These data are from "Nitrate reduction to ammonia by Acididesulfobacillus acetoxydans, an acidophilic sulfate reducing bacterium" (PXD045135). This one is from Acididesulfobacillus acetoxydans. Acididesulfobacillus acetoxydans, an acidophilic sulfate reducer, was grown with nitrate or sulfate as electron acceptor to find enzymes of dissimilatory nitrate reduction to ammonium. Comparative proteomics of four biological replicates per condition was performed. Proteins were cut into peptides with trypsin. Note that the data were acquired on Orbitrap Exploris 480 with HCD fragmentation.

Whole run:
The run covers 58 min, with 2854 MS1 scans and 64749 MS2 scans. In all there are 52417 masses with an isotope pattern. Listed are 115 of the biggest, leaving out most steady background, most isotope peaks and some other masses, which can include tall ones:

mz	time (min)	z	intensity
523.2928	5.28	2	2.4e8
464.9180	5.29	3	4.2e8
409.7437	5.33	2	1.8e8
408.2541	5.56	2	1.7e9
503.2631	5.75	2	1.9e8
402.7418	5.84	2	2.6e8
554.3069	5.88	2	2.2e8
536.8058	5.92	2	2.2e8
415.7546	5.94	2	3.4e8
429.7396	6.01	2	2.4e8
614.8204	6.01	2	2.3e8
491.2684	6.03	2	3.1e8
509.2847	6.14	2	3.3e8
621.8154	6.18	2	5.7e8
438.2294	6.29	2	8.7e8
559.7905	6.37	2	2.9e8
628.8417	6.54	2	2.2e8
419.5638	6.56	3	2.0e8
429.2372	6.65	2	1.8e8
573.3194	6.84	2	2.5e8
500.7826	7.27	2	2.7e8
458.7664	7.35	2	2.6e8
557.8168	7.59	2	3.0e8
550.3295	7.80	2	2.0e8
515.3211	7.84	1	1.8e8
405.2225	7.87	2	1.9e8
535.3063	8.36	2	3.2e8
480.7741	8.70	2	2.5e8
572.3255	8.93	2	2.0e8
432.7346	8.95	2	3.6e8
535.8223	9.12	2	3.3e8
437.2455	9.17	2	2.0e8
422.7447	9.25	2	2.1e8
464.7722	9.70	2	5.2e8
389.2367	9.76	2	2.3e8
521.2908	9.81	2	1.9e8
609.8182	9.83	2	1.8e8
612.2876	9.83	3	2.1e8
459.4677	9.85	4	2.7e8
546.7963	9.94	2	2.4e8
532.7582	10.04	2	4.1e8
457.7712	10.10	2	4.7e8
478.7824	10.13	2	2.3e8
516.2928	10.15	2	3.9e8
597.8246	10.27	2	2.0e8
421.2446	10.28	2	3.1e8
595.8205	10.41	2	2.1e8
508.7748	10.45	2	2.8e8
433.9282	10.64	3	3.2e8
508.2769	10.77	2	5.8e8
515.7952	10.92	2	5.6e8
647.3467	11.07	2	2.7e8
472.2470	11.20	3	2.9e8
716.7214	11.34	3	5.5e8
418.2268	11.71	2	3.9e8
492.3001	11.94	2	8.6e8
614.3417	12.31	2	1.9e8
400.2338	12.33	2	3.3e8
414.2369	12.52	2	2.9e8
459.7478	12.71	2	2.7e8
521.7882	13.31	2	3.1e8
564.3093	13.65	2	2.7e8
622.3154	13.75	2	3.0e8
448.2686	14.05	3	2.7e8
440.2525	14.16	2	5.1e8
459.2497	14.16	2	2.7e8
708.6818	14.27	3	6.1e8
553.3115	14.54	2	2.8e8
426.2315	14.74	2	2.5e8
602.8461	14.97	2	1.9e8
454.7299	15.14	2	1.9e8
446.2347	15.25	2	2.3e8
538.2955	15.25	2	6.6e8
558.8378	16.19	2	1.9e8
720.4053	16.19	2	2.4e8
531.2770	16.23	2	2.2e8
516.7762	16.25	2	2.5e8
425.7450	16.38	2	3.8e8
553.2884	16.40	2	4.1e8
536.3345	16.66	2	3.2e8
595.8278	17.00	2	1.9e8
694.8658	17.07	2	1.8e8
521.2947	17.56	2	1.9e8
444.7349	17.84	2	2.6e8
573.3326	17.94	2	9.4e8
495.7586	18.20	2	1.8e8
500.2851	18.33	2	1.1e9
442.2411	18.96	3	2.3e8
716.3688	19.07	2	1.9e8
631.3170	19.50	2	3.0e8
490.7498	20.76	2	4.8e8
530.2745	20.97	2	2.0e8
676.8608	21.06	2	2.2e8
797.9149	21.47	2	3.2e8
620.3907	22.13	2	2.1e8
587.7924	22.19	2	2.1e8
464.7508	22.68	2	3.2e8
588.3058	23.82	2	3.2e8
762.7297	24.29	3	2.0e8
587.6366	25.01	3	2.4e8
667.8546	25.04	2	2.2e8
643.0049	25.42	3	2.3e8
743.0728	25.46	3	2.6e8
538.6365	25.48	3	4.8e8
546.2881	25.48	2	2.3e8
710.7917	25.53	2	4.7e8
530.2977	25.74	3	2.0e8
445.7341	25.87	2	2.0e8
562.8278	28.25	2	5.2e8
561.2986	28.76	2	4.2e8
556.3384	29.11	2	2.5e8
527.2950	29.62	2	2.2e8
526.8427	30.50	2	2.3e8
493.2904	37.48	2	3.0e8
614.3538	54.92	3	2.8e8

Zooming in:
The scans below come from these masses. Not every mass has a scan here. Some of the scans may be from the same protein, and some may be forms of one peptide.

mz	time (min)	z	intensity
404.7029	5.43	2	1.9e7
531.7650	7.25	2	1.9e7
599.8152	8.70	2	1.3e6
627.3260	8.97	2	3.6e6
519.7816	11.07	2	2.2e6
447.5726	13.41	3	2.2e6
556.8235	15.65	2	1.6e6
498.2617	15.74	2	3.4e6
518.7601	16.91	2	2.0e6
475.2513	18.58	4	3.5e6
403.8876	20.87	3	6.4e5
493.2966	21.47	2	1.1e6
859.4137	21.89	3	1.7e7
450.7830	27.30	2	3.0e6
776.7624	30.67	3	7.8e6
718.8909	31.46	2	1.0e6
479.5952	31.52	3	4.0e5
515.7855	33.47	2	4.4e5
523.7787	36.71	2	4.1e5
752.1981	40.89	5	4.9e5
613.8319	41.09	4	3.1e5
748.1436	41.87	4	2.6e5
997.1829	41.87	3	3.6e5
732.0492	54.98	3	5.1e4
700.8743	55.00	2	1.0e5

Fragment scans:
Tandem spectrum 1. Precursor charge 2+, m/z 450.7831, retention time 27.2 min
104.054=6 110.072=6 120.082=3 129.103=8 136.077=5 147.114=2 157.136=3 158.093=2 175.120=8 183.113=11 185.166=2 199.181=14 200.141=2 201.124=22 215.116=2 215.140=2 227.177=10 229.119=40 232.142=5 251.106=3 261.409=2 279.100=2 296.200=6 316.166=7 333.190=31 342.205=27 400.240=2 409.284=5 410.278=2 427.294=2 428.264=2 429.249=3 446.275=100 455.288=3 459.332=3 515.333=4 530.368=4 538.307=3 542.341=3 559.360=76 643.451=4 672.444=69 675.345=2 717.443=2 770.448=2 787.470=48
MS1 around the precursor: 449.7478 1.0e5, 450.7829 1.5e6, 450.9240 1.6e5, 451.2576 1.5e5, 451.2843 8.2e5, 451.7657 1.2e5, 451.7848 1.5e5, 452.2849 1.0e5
Peak annotations: 175.120 -> y1 | 232.142 -> y2 | 333.190 -> y3 | 446.275 -> y4 | 559.360 -> y5 | 672.444 -> y6 | 787.470 -> y7 | 229.119 -> b2 | 342.205 -> b3 | 455.288 -> b4 | 158.093 -> y1-NH3 | 215.116 -> y2-NH3 | 316.166 -> y3-NH3 | 428.264 -> y4-H2O | 429.249 -> y4-NH3 | 770.448 -> y7-NH3 | 201.124 -> a2 | 427.294 -> a4 | 199.181 -> int(LL-CO) | 215.140 -> int(LT) | 227.177 -> int(LL)
ID: LDLLLTGR
Estimated probability: 0.99
From: Glutamate-ammonia ligase (DEACI_1898, A0A8S0WND1)

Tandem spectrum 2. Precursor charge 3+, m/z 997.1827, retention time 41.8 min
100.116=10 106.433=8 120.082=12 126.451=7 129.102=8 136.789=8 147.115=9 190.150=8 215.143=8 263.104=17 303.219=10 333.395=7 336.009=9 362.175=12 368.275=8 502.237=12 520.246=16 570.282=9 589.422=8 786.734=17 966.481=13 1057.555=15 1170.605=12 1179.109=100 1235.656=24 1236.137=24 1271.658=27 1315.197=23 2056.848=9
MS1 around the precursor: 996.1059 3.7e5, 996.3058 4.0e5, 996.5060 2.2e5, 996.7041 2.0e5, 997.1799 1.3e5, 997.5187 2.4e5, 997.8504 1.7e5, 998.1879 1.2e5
Peak annotations: 147.115 -> y1 | 303.219 -> y2 | 1057.555 -> y8 | 1179.109 -> y20^2 | 1235.656 -> y21^2 | 263.104 -> b2 | 362.175 -> b3 | 520.246 -> b5 | 129.102 -> y1-H2O | 1170.605 -> y20-NH3^2 | 502.237 -> b5-H2O | 120.082 -> Imm-F
ID: FDVSALPTQVAGEVKDFQPENWLDRK
Estimated probability: 0.90
From: 3-oxoacyl-[acyl-carrier-protein] synthase 2 (DEACI_0867, A0A8S0WQM3)

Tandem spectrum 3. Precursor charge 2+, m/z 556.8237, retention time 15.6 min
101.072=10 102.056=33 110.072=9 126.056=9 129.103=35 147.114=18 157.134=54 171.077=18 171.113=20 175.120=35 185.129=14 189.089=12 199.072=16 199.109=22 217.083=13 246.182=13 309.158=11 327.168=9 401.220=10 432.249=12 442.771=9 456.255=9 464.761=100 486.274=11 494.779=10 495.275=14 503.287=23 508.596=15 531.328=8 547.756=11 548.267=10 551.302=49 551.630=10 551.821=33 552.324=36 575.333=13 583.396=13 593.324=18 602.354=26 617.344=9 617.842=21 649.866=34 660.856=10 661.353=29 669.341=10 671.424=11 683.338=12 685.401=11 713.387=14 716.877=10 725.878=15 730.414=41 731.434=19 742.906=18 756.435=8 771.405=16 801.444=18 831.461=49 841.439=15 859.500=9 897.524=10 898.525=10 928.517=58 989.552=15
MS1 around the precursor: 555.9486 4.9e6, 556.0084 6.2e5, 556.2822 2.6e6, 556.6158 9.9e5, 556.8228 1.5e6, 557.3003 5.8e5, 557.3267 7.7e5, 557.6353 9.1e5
Peak annotations: 147.114 -> y1 | 246.182 -> y2 | 432.249 -> y4 | 503.287 -> y5 | 602.354 -> y6 | 730.414 -> y7 | 831.461 -> y8 | 928.517 -> y9 | 464.761 -> y9^2 | 185.129 -> b2 | 129.103 -> y1-H2O | 713.387 -> y7-NH3 | 157.134 -> a2 | 309.158 -> int(PTQ-H2O) | 327.168 -> int(PTQ) | 101.072 -> Imm-Q | 102.056 -> Imm-E
ID: ALPTQVAGEVK
Estimated probability: 0.99
From: 3-oxoacyl-[acyl-carrier-protein] synthase 2 (DEACI_0867, A0A8S0WQM3)

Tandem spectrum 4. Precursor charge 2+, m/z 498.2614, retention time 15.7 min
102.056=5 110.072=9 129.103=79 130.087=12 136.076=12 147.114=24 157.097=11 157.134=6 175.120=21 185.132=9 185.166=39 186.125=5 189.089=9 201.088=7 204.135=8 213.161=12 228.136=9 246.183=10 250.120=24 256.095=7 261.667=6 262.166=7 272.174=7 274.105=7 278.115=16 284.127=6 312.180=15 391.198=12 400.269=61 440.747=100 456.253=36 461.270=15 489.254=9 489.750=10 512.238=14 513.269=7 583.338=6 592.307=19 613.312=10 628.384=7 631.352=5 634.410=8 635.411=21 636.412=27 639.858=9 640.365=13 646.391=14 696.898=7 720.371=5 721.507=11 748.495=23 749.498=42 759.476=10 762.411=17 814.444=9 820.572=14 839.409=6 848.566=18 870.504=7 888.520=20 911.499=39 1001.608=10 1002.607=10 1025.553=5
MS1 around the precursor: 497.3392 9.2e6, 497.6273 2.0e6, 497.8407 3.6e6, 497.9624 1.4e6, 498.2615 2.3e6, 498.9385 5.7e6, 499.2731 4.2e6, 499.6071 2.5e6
Peak annotations: 175.120 -> y1 | 440.747 -> y7^2 | 274.105 -> b3 | 461.270 -> y3-NH3 | 592.307 -> y4-NH3 | 762.411 -> y6-NH3 | 256.095 -> b3-H2O | 189.089 -> a2 | 489.254 -> prec-H2O^2 | 489.750 -> prec-NH3^2
ID: DTGLMFRR
Estimated probability: 0.90
From: Transport permease protein (DEACI_1022, A0A8S0W748)

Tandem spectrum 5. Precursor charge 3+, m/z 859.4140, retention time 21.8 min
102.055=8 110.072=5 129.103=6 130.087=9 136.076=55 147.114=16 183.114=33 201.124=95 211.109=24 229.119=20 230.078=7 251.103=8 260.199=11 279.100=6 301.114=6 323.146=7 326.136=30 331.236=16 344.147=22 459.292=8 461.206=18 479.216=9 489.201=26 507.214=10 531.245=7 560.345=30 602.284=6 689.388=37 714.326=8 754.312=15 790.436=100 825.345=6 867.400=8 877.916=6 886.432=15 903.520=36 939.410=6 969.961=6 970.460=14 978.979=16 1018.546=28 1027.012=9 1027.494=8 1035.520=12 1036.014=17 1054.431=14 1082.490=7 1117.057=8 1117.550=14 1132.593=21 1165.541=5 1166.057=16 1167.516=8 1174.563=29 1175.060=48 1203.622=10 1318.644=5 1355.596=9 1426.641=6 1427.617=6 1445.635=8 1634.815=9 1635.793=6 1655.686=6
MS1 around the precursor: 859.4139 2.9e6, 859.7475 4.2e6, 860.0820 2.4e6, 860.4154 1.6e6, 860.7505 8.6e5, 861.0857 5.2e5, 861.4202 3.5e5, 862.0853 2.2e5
Peak annotations: 147.114 -> y1 | 260.199 -> y2 | 331.236 -> y3 | 459.292 -> y4 | 560.345 -> y5 | 689.388 -> y6 | 790.436 -> y7 | 903.520 -> y8 | 1018.546 -> y9 | 1132.593 -> y10 | 1203.622 -> y11 | 1318.644 -> y12 | 1634.815 -> y16 | 886.432 -> y17^2 | 978.979 -> y19^2 | 1035.520 -> y20^2 | 1117.057 -> y21^2 | 1174.563 -> y22^2 | 229.119 -> b2 | 344.147 -> b3 | 507.214 -> b4 | 129.103 -> y1-H2O | 130.087 -> y1-NH3 | 877.916 -> y17-NH3^2 | 969.961 -> y19-H2O^2 | 970.460 -> y19-NH3^2 | 1027.012 -> y20-NH3^2 | 1165.541 -> y22-H2O^2 | 1166.057 -> y22-NH3^2 | 211.109 -> b2-H2O | 326.136 -> b3-H2O | 489.201 -> b4-H2O | 602.284 -> b5-H2O | 1082.490 -> b10-H2O | 1355.596 -> b13-H2O | 1426.641 -> b14-H2O | 1427.617 -> b14-NH3 | 1655.686 -> b16-H2O | 102.055 -> a1 | 201.124 -> a2 | 479.216 -> a4 | 230.078 -> int(ND) | 251.103 -> int(DY-CO) | 279.100 -> int(DY) | 301.114 -> int(DAN) | 323.146 -> int(NAH) | 110.072 -> Imm-H | 136.076 -> Imm-Y | 1036.014 -> y20^2 iso1 | 1117.550 -> y21^2 iso1 | 1175.060 -> y22^2 iso1
ID: EVDYINAHGTGTDANDLTETQAIK
Estimated probability: 0.99
From: 3-oxoacyl-[acyl-carrier-protein] synthase 2 (DEACI_0867, A0A8S0WQM3)

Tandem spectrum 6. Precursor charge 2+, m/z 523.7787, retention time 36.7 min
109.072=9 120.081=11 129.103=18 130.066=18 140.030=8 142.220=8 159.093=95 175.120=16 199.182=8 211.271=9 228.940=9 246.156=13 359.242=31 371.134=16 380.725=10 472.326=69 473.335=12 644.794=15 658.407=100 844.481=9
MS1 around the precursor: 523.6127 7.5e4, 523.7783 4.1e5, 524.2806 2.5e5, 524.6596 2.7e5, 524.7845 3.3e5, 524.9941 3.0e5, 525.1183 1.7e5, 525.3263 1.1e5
Peak annotations: 175.120 -> y1 | 246.156 -> y2 | 359.242 -> y3 | 472.326 -> y4 | 658.407 -> y5 | 844.481 -> y6 | 371.134 -> b3-H2O | 159.093 -> Imm-W
ID: DSWWLIAR
Estimated probability: 0.99
From: G5 domain protein (DEACI_3473, A0A8S0WI00)

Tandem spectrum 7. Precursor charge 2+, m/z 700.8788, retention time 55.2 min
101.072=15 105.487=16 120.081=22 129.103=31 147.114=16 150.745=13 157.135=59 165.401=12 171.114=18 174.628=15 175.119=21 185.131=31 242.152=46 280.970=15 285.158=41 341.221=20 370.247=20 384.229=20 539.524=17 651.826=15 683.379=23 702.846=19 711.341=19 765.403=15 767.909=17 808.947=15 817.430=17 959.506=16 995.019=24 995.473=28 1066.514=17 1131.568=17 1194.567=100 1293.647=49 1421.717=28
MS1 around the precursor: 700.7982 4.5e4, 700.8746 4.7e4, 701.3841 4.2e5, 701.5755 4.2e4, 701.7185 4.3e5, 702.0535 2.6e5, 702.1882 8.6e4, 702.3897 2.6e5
Peak annotations: no assignments
ID: unknown

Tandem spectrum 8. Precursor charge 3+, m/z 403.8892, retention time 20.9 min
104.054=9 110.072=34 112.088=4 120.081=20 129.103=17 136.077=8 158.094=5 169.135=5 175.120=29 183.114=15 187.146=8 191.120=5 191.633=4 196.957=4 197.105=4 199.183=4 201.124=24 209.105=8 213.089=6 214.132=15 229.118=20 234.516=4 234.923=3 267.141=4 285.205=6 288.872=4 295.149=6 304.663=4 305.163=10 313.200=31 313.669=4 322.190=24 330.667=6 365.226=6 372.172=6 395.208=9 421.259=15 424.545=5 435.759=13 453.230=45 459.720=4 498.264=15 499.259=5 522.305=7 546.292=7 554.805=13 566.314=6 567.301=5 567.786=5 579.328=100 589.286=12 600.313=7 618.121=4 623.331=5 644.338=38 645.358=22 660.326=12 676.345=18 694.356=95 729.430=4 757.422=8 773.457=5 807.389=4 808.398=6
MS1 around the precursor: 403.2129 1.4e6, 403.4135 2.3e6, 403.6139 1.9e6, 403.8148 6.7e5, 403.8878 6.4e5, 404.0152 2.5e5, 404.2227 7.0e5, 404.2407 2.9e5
Peak annotations: 175.120 -> y1 | 322.190 -> y2 | 453.230 -> y3 | 566.314 -> y4 | 623.331 -> y5 | 498.264 -> y8^2 | 554.805 -> y9^2 | 644.338 -> b6 | 757.422 -> b7 | 158.094 -> y1-NH3 | 305.163 -> y2-NH3 | 546.292 -> y9-NH3^2 | 313.669 -> b6-H2O^2 | 187.146 -> a2 | 729.430 -> a7 | 104.054 -> Imm-M | 112.088 -> Imm-R-NH3 | 120.081 -> Imm-F
ID: TLRDTGLMFR
Estimated probability: 0.99
From: Transport permease protein (DEACI_1022, A0A8S0W748)
Apparently also in the isolation window: GRVPVYAHPDLFAGHYGR, charge 5, m/z 403.21; its peaks: 214.132 -> b2 | 313.200 -> b3 | 395.208 -> y3 | 589.286 -> y5 | 660.326 -> y6 | 807.389 -> y7

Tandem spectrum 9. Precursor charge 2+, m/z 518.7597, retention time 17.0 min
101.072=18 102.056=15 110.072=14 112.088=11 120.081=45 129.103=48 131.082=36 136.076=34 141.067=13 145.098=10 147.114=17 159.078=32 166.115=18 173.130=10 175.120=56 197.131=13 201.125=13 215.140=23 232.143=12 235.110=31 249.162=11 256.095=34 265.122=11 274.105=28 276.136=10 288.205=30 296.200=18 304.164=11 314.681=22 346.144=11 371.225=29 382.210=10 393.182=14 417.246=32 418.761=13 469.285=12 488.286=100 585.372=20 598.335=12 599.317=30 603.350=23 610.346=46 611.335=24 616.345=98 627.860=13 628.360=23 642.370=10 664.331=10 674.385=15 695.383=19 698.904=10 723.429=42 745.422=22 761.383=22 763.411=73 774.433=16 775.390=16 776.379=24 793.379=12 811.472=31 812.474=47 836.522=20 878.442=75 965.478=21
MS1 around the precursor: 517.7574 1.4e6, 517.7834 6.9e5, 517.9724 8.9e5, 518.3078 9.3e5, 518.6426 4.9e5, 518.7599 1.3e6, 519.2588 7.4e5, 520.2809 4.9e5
Peak annotations: 175.120 -> y1 | 288.205 -> y2 | 417.246 -> y3 | 488.286 -> y4 | 616.345 -> y5 | 763.411 -> y6 | 382.210 -> y6^2 | 878.442 -> y7 | 965.478 -> y8 | 159.078 -> b2 | 274.105 -> b3 | 598.335 -> y5-H2O | 599.317 -> y5-NH3 | 141.067 -> b2-H2O | 256.095 -> b3-H2O | 131.082 -> a2 | 276.136 -> int(FQ) | 101.072 -> Imm-Q | 102.056 -> Imm-E | 112.088 -> Imm-R-NH3 | 120.081 -> Imm-F
ID: ASDFQAELR
Estimated probability: 0.99
From: Glutamate-ammonia ligase (DEACI_1898, A0A8S0WND1)

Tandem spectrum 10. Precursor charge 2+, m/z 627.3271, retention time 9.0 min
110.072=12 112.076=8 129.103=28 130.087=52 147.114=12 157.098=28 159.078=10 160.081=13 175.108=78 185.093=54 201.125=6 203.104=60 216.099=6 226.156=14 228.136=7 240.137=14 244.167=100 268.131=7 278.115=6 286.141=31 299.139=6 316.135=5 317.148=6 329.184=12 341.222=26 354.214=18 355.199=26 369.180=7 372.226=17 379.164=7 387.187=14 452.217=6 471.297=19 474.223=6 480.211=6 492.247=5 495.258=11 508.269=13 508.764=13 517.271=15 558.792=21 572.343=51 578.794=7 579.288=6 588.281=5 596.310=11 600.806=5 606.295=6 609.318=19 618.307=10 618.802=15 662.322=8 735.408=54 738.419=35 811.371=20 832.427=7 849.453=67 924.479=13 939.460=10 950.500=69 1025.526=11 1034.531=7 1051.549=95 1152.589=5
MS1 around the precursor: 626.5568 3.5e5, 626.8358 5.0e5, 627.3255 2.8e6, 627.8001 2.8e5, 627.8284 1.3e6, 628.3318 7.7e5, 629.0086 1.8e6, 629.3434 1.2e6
Peak annotations: 147.114 -> y1 | 244.167 -> y2 | 372.226 -> y3 | 471.297 -> y4 | 572.343 -> y5 | 735.408 -> y6 | 849.453 -> y7 | 950.500 -> y8 | 1051.549 -> y9 | 1152.589 -> y10 | 203.104 -> b2 | 129.103 -> y1-H2O | 130.087 -> y1-NH3 | 226.156 -> y2-H2O | 354.214 -> y3-H2O | 355.199 -> y3-NH3 | 832.427 -> y7-NH3 | 517.271 -> y9-H2O^2 | 185.093 -> b2-H2O | 286.141 -> b3-H2O | 387.187 -> b4-H2O | 175.108 -> a2 | 201.125 -> int(TV) | 216.099 -> int(TN) | 278.115 -> int(NY) | 299.139 -> int(TTN-H2O) | 317.148 -> int(TTN) | 379.164 -> int(TNY) | 480.211 -> int(TTNY) | 492.247 -> int(YTVQ)
ID: TTTTNYTVQPK
Estimated probability: 0.99
From: G5 domain protein (DEACI_3473, A0A8S0WI00)
Apparently also in the isolation window: AGVTGEPASAAPPK, charge 2, m/z 626.83; its peaks: 228.136 -> b3 | 329.184 -> b4 | 341.222 -> y3 | 738.419 -> y8 | 924.479 -> y10 | 1025.526 -> y11

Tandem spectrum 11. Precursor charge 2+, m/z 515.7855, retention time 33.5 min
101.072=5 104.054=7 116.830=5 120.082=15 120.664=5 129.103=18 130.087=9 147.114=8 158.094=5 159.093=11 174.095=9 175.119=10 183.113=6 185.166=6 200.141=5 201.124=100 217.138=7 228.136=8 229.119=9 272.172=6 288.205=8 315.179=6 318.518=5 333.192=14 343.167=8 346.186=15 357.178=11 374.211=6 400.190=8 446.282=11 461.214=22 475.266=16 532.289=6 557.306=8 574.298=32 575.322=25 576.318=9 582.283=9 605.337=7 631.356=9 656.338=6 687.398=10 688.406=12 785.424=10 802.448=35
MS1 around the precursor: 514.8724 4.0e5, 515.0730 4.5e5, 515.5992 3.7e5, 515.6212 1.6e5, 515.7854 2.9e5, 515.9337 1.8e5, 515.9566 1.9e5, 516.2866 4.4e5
Peak annotations: 147.114 -> y1 | 333.192 -> y2 | 446.282 -> y3 | 575.322 -> y4 | 688.406 -> y5 | 802.448 -> y6 | 229.119 -> b2 | 343.167 -> b3 | 129.103 -> y1-H2O | 130.087 -> y1-NH3 | 557.306 -> y4-H2O | 785.424 -> y6-NH3 | 201.124 -> a2 | 200.141 -> int(LN-CO) | 228.136 -> int(LN) | 357.178 -> int(NIE) | 159.093 -> Imm-W
ID: DLNIELWK
Estimated probability: 0.99
From: Glutamate-ammonia ligase (DEACI_1898, A0A8S0WND1)

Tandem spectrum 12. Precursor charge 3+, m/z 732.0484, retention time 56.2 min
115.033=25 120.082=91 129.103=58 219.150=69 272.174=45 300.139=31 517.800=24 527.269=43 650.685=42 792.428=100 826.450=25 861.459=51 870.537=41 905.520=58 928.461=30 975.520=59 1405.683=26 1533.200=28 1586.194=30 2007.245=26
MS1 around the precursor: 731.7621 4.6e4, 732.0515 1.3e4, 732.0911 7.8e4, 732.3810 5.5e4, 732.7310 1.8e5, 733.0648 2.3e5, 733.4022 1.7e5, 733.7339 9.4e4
Peak annotations: no assignments
ID: no peptide assigned

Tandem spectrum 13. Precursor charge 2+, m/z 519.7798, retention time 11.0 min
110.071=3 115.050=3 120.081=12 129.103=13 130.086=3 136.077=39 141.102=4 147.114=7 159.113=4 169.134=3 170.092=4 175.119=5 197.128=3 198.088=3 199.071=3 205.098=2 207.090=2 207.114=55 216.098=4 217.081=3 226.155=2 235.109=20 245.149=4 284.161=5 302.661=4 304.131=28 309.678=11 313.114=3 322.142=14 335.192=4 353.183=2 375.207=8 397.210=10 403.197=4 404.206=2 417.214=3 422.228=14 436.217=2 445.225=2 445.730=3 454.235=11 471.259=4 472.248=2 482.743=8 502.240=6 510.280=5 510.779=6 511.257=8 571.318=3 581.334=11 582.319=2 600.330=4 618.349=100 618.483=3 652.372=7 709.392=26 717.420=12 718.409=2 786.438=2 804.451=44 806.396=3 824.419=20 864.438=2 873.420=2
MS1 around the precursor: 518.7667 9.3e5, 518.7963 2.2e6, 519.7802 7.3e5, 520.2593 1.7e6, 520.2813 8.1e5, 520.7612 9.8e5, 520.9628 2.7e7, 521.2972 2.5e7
Peak annotations: 147.114 -> y1 | 335.192 -> y3 | 422.228 -> y4 | 618.349 -> y6 | 309.678 -> y6^2 | 717.420 -> y7 | 804.451 -> y8 | 235.109 -> b2 | 322.142 -> b3 | 129.103 -> y1-H2O | 130.086 -> y1-NH3 | 786.438 -> y8-H2O | 304.131 -> b3-H2O | 403.197 -> b4-H2O | 207.114 -> a2 | 510.779 -> prec-H2O^2 | 169.134 -> int(VP-CO) | 197.128 -> int(VP) | 284.161 -> int(SVP) | 136.077 -> Imm-Y
ID: AYSVPVSSTK
Estimated probability: 0.99
From: 3-oxoacyl-[acyl-carrier-protein] synthase 2 (DEACI_0867, A0A8S0WQM3)

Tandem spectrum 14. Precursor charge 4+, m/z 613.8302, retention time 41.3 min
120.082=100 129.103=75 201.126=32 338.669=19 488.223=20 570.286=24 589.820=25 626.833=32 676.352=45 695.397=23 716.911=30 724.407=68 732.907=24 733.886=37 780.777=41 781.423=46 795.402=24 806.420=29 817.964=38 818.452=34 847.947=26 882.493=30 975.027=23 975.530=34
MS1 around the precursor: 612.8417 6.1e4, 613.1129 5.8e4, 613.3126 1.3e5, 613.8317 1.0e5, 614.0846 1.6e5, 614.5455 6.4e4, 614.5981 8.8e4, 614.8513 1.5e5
Peak annotations: 570.286 -> y10^2 | 626.833 -> y11^2 | 732.907 -> y13^2 | 817.964 -> y15^2 | 975.027 -> y19^2 | 724.407 -> y13-NH3^2 | 120.082 -> Imm-F | 975.530 -> y19^2 iso1
ID: SGFVIGEGAGILVLEAAEHAEARR
Estimated probability: 0.90
From: 3-oxoacyl-[acyl-carrier-protein] synthase 2 (DEACI_0867, A0A8S0WQM3)

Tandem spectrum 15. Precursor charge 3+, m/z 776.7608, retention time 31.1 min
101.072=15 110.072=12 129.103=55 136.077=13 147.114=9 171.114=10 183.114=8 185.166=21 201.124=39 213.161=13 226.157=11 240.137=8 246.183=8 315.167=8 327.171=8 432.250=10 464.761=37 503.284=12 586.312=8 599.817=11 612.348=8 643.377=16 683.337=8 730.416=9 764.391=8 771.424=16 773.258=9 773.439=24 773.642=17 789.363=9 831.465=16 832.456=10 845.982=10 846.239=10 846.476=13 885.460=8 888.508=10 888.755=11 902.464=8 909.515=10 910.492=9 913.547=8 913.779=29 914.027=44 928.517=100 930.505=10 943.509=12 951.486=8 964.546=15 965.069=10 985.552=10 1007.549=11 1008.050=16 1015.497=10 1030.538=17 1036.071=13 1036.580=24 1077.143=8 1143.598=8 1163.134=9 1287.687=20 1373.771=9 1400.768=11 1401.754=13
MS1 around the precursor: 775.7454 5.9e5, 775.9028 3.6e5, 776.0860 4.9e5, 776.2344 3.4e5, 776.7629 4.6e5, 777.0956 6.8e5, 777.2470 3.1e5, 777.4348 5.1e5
Relative to scan 3, this peptide measures about 1215.63 Da heavier. Recurring here: that scan's y1, y2, y4, y5, y7, y8, y9 and y9^2. Moved by the same mass: that scan's b2 to 1400.768 (b14 here).
Peak annotations: 147.114 -> y1 | 246.183 -> y2 | 432.250 -> y4 | 503.284 -> y5 | 730.416 -> y7 | 831.465 -> y8 | 928.517 -> y9 | 464.761 -> y9^2 | 1007.549 -> y19^2 | 1036.071 -> y20^2 | 315.167 -> b4 | 612.348 -> b7 | 1030.538 -> b10 | 1287.687 -> b13 | 1400.768 -> b14 | 129.103 -> y1-H2O | 240.137 -> b3-H2O | 599.817 -> b12-H2O^2 | 327.171 -> int(PTQ) | 101.072 -> Imm-Q | 1008.050 -> y19^2 iso1 | 1036.580 -> y20^2 iso1
ID: SGIGPVTRFDVSALPTQVAGEVK
Estimated probability: 0.98
From: 3-oxoacyl-[acyl-carrier-protein] synthase 2 (DEACI_0867, A0A8S0WQM3)

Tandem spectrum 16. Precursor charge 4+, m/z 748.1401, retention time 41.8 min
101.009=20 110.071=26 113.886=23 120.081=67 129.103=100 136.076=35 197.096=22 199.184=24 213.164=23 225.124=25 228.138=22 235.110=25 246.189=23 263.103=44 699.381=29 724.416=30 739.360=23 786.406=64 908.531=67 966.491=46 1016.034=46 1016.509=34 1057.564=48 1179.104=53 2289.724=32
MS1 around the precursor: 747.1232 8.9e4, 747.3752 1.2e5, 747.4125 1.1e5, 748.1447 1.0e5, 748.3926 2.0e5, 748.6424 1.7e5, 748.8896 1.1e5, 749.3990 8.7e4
Peak annotations: 966.491 -> y16^2 | 1179.104 -> y20^2 | 786.406 -> y20^3 | 263.103 -> b2 | 129.103 -> y1-H2O | 235.110 -> a2 | 120.081 -> Imm-F
ID: FDVSALPTQVAGEVKDFQPENWLDRK
Estimated probability: 0.60
Also possible: something else (prob. 0.40)
From: 3-oxoacyl-[acyl-carrier-protein] synthase 2 (DEACI_0867, A0A8S0WQM3), if the peptide is right

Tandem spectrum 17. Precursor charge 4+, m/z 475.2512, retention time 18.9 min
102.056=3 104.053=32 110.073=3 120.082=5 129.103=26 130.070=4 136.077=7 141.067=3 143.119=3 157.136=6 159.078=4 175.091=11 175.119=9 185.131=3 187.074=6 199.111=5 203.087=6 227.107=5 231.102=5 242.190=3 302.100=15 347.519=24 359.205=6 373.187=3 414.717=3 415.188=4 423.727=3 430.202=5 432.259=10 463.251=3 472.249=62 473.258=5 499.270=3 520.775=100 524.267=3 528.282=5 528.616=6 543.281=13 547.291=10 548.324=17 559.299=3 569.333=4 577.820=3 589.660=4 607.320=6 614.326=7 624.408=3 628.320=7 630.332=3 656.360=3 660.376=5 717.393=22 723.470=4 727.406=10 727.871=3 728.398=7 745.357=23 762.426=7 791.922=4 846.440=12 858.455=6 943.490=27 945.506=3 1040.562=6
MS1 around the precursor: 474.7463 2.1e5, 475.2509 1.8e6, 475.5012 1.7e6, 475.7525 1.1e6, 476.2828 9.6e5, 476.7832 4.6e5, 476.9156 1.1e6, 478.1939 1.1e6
Peak annotations: 175.119 -> y1 | 432.259 -> y3 | 547.291 -> y4 | 660.376 -> y5 | 717.393 -> y6 | 359.205 -> y6^2 | 846.440 -> y7 | 423.727 -> y7^2 | 943.490 -> y8 | 472.249 -> y8^2 | 1040.562 -> y9 | 520.775 -> y9^2 | 347.519 -> y9^3 | 727.871 -> y13^2 | 791.922 -> y14^2 | 528.282 -> y14^3 | 589.660 -> y16^3 | 203.087 -> b2 | 559.299 -> b5 | 630.332 -> b6 | 745.357 -> b7 | 373.187 -> b7^2 | 858.455 -> b8 | 414.717 -> y7-H2O^2 | 463.251 -> y8-H2O^2 | 175.091 -> a2 | 157.136 -> int(AL-CO) | 159.078 -> int(DA-CO) | 185.131 -> int(AL) | 187.074 -> int(DA) | 199.111 -> int(PE-CO) | 227.107 -> int(PE) | 242.190 -> int(LK) | 302.100 -> int(DAD) | 415.188 -> int(DADL) | 430.202 -> int(KDAD) | 102.056 -> Imm-E | 104.053 -> Imm-M | 528.616 -> y14^3 iso1
ID: MALKDADLPPEGLDKER
Estimated probability: 0.99
From: 3-oxoacyl-[acyl-carrier-protein] synthase 2 (DEACI_0867, A0A8S0WQM3)

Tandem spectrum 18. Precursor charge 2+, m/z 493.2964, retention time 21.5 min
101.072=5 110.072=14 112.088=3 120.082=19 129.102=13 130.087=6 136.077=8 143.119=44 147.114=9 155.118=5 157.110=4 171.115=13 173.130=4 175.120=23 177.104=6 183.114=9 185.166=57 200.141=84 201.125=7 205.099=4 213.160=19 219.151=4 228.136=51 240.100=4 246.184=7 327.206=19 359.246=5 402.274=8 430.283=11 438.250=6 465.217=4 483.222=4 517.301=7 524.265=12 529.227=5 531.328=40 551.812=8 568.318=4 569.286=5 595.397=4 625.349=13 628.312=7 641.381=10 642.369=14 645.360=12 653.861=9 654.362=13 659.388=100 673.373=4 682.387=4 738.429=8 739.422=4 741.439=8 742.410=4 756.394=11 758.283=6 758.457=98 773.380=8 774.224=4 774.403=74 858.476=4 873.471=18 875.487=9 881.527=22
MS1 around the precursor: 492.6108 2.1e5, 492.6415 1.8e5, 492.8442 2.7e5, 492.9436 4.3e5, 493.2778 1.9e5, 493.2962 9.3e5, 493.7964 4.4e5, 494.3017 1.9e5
Peak annotations: 175.120 -> y1 | 359.246 -> y3 | 430.283 -> y4 | 531.328 -> y5 | 659.388 -> y6 | 758.457 -> y7 | 228.136 -> b2 | 327.206 -> b3 | 157.110 -> y1-H2O | 641.381 -> y6-H2O | 741.439 -> y7-NH3 | 200.141 -> a2 | 185.166 -> int(LV-CO) | 213.160 -> int(LV) | 101.072 -> Imm-Q | 112.088 -> Imm-R-NH3
ID: NLVQTALAR
Estimated probability: 0.99
From: G5 domain protein (DEACI_3473, A0A8S0WI00)

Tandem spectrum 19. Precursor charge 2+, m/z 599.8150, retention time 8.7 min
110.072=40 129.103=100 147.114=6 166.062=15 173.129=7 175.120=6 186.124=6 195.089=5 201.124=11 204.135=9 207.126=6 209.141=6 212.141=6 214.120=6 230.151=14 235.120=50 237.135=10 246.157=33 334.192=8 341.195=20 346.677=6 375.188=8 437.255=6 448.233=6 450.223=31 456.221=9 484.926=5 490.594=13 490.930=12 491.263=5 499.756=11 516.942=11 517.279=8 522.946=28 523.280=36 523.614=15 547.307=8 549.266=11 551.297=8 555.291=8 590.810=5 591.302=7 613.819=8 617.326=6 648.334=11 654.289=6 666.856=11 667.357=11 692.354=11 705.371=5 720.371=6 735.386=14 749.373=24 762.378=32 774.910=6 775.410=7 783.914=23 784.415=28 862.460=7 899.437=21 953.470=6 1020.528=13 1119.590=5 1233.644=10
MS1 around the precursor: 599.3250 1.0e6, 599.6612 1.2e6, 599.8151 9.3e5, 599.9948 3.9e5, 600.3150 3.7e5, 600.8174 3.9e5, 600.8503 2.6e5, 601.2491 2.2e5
Peak annotations: 175.120 -> y1 | 246.157 -> y2 | 549.266 -> y5 | 648.334 -> y6 | 762.378 -> y7 | 899.437 -> y8 | 450.223 -> y8^2 | 499.756 -> y9^2 | 201.124 -> b2 | 437.255 -> b4 | 551.297 -> b5 | 953.470 -> b9 | 720.371 -> b7-NH3 | 173.129 -> a2 | 590.810 -> prec-H2O^2 | 591.302 -> prec-NH3^2 | 110.072 -> Imm-H
ID: SLVHNVSTDAR
Estimated probability: 0.99
From: Respiratory-chain NADH dehydrogenase 51 Kd subunit (DEACI_1970, A0A8S0WNF8)
Apparently also in the isolation window: TKPHVNVGTIGHVDHGK, charge 3, m/z 599.33; its peaks: 147.114 -> y1 | 204.135 -> y2 | 230.151 -> b2 | 341.195 -> y3 | 456.221 -> y4 | 555.291 -> y5 | 692.354 -> y6 | 749.373 -> y7 | 862.460 -> y8 | 1020.528 -> y10 | 1119.590 -> y11 | 1233.644 -> y12

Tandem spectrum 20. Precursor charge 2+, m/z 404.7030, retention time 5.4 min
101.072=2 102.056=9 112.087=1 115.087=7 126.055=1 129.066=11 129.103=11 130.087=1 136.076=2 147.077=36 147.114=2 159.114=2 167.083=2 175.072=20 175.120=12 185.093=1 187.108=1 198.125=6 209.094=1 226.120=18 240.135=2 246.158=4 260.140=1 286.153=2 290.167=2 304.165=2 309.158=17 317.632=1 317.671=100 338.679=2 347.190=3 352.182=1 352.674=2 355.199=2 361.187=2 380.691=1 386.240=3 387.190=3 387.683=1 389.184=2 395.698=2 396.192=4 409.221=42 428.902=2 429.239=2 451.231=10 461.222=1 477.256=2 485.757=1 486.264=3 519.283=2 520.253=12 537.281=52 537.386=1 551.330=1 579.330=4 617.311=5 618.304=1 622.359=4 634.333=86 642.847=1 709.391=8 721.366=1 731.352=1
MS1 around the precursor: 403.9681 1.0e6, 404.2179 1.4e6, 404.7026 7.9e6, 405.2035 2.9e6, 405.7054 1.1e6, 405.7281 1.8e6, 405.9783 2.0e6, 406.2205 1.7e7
Peak annotations: 175.120 -> y1 | 246.158 -> y2 | 409.221 -> y3 | 537.281 -> y4 | 634.333 -> y5 | 317.671 -> y5^2 | 721.366 -> y6 | 361.187 -> y6^2 | 175.072 -> b2 | 520.253 -> y4-NH3 | 617.311 -> y5-NH3 | 309.158 -> y5-NH3^2 | 352.182 -> y6-H2O^2 | 352.674 -> y6-NH3^2 | 147.077 -> a2 | 395.698 -> prec-H2O^2 | 396.192 -> prec-NH3^2 | 167.083 -> int(SP-H2O) | 185.093 -> int(SP) | 198.125 -> int(PQ-CO) | 226.120 -> int(PQ) | 389.184 -> int(PQY) | 101.072 -> Imm-Q | 112.087 -> Imm-R-NH3 | 136.076 -> Imm-Y
ID: SSPQYAR
Estimated probability: 0.99
From: Tetratricopeptide repeat (DEACI_0240, A0A8S0WKU4)

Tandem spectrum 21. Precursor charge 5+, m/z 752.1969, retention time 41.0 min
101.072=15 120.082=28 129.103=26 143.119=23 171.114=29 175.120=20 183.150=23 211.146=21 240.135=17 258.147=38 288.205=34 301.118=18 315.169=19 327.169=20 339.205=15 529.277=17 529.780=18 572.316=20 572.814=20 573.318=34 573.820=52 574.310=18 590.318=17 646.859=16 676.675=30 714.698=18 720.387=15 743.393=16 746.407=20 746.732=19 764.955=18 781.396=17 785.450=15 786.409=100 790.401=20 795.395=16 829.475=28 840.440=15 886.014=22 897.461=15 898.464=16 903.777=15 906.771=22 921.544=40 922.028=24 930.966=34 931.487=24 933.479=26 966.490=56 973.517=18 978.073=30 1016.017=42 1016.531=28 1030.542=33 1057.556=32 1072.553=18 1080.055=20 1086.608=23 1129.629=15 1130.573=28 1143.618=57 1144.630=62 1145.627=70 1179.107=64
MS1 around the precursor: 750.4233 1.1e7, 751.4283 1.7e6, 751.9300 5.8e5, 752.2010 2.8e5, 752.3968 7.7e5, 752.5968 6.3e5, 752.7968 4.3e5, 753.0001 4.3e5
Against scan 2, this peptide measures about 767.42 Da heavier. The peaks in common include scan 2's y8 and y20^2. Moved by the same mass: that scan's b2 to 1030.542 (b10 here).
Peak annotations: 1057.556 -> y8 | 529.277 -> y8^2 | 930.966 -> y15^2 | 966.490 -> y16^2 | 1016.017 -> y17^2 | 1080.055 -> y18^2 | 1130.573 -> y19^2 | 1179.107 -> y20^2 | 786.409 -> y20^3 | 258.147 -> b3 | 315.169 -> b4 | 1030.542 -> b10 | 129.103 -> y1-H2O | 240.135 -> b3-H2O | 327.169 -> int(PTQ) | 101.072 -> Imm-Q | 120.082 -> Imm-F | 529.780 -> y8^2 iso1
ID: SGIGPVTRFDVSALPTQVAGEVKDFQPENWLDRK
Estimated probability: 0.90
From: 3-oxoacyl-[acyl-carrier-protein] synthase 2 (DEACI_0867, A0A8S0WQM3)

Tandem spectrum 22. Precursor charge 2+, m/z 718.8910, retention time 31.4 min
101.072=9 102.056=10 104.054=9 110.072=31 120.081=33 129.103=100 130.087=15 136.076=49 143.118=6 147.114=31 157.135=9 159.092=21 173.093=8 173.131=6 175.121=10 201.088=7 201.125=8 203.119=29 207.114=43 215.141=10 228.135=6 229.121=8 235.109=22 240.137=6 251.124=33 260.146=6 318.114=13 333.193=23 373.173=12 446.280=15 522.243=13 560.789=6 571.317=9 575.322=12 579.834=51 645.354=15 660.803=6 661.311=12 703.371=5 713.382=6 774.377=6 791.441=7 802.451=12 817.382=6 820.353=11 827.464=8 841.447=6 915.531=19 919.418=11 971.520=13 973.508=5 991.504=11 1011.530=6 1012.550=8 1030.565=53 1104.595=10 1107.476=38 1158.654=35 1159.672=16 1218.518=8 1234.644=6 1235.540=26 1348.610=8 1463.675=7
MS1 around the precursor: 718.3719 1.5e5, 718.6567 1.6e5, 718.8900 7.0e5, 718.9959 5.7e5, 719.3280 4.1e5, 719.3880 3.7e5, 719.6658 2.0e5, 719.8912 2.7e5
Compared with scan 11, this peptide measures about 406.21 Da heavier. Recurring here: that scan's y1, y2, y3, y4 and y6.
Peak annotations: 147.114 -> y1 | 333.193 -> y2 | 446.280 -> y3 | 575.322 -> y4 | 802.451 -> y6 | 915.531 -> y7 | 1030.565 -> y8 | 1158.654 -> y9 | 579.834 -> y9^2 | 645.354 -> y10^2 | 522.243 -> b4 | 991.504 -> b8 | 129.103 -> y1-H2O | 130.087 -> y1-NH3 | 1012.550 -> y8-H2O | 571.317 -> y9-NH3^2 | 251.124 -> a2 | 201.125 -> int(DL-CO) | 228.135 -> int(LN) | 229.121 -> int(DL) | 260.146 -> int(MK) | 102.056 -> Imm-E | 104.054 -> Imm-M | 120.081 -> Imm-F | 159.092 -> Imm-W
ID: FMKDLNIELWK
Estimated probability: 0.99
From: Glutamate-ammonia ligase (DEACI_1898, A0A8S0WND1)

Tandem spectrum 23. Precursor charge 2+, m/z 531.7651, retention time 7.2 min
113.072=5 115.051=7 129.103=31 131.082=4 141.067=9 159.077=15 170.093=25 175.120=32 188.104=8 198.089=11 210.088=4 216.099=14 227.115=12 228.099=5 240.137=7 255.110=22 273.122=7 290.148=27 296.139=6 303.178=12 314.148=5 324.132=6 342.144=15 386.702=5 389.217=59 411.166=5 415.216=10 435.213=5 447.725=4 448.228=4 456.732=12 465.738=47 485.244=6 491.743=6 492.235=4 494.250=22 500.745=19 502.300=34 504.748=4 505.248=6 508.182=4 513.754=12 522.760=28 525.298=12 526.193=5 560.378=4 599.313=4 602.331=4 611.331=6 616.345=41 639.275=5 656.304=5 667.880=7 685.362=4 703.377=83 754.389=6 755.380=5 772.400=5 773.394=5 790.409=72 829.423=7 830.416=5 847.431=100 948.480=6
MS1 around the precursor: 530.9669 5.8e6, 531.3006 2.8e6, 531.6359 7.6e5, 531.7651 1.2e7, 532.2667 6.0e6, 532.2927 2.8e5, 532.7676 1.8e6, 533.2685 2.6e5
Peak annotations: 175.120 -> y1 | 290.148 -> y2 | 389.217 -> y3 | 502.300 -> y4 | 616.345 -> y5 | 703.377 -> y6 | 790.409 -> y7 | 847.431 -> y8 | 948.480 -> y9 | 115.051 -> b2 | 216.099 -> b3 | 273.122 -> b4 | 599.313 -> y5-NH3 | 685.362 -> y6-H2O | 772.400 -> y7-H2O | 386.702 -> y7-H2O^2 | 829.423 -> y8-H2O | 415.216 -> y8-H2O^2 | 465.738 -> y9-H2O^2 | 494.250 -> y10-H2O^2 | 198.089 -> b3-H2O | 255.110 -> b4-H2O | 342.144 -> b5-H2O | 656.304 -> b8-H2O | 755.380 -> b9-H2O | 188.104 -> a3 | 522.760 -> prec-H2O^2 | 131.082 -> int(GT-CO) | 141.067 -> int(GT-H2O) | 159.077 -> int(GT)
ID: GGTGSSNIVDR
Estimated probability: 0.99
From: G5 domain protein (DEACI_3473, A0A8S0WI00)

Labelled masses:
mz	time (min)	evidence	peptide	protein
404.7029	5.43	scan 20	SSPQYAR	Tetratricopeptide repeat (A0A8S0WKU4)
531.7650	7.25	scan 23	GGTGSSNIVDR	G5 domain protein (A0A8S0WI00)
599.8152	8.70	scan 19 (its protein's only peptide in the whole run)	SLVHNVSTDAR	Respiratory-chain NADH dehydrogenase 51 Kd subunit (A0A8S0WNF8) (rests on one peptide)
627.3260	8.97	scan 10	TTTTNYTVQPK	G5 domain protein (A0A8S0WI00)
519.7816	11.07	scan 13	AYSVPVSSTK	3-oxoacyl-[acyl-carrier-protein] synthase 2 (A0A8S0WQM3)
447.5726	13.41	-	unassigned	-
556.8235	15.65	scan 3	ALPTQVAGEVK	3-oxoacyl-[acyl-carrier-protein] synthase 2 (A0A8S0WQM3)
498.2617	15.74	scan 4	DTGLMFRR	Transport permease protein (A0A8S0W748)
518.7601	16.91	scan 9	ASDFQAELR	Glutamate-ammonia ligase (A0A8S0WND1)
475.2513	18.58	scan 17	MALKDADLPPEGLDKER	3-oxoacyl-[acyl-carrier-protein] synthase 2 (A0A8S0WQM3)
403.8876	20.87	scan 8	TLRDTGLMFR	Transport permease protein (A0A8S0W748)
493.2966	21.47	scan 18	NLVQTALAR	G5 domain protein (A0A8S0WI00)
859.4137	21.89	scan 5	EVDYINAHGTGTDANDLTETQAIK	3-oxoacyl-[acyl-carrier-protein] synthase 2 (A0A8S0WQM3)
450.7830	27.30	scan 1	LDLLLTGR	Glutamate-ammonia ligase (A0A8S0WND1)
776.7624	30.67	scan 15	SGIGPVTRFDVSALPTQVAGEVK	3-oxoacyl-[acyl-carrier-protein] synthase 2 (A0A8S0WQM3)
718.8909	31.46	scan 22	FMKDLNIELWK	Glutamate-ammonia ligase (A0A8S0WND1)
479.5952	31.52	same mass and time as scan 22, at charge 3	FMKDLNIELWK	Glutamate-ammonia ligase (A0A8S0WND1)
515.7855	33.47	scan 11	DLNIELWK	Glutamate-ammonia ligase (A0A8S0WND1)
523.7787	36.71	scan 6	DSWWLIAR	G5 domain protein (A0A8S0WI00)
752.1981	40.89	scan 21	SGIGPVTRFDVSALPTQVAGEVKDFQPENWLDRK	3-oxoacyl-[acyl-carrier-protein] synthase 2 (A0A8S0WQM3)
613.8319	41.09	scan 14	SGFVIGEGAGILVLEAAEHAEARR	3-oxoacyl-[acyl-carrier-protein] synthase 2 (A0A8S0WQM3)
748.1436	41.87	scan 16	FDVSALPTQVAGEVKDFQPENWLDRK (uncertain)	3-oxoacyl-[acyl-carrier-protein] synthase 2 (A0A8S0WQM3), if the peptide is right
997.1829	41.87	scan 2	FDVSALPTQVAGEVKDFQPENWLDRK	3-oxoacyl-[acyl-carrier-protein] synthase 2 (A0A8S0WQM3)
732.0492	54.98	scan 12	unassigned	-
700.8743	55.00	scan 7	unassigned	-

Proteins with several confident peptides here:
- Scans 1, 9, 11 and 22: 4 peptides of Glutamate-ammonia ligase (DEACI_1898, A0A8S0WND1). These scans cover residues 210-217, 245-255 and 484-492 of its 697 residues.
- Scans 2, 3, 5, 13, 14, 15, 17 and 21: 8 peptides of 3-oxoacyl-[acyl-carrier-protein] synthase 2 (DEACI_0867, A0A8S0WQM3). These scans cover residues 32-65, 83-99, 227-250, 296-319 and 326-335 of its 414 residues. Scan 16 may belong here too.
- Scans 4 and 8: 2 peptides of Transport permease protein (DEACI_1022, A0A8S0W748). These scans cover residues 6-16 of its 256 residues.
- Scans 6, 10, 18 and 23: 4 peptides of G5 domain protein (DEACI_3473, A0A8S0WI00). These scans cover residues 174-182, 304-322 and 451-461 of its 574 residues.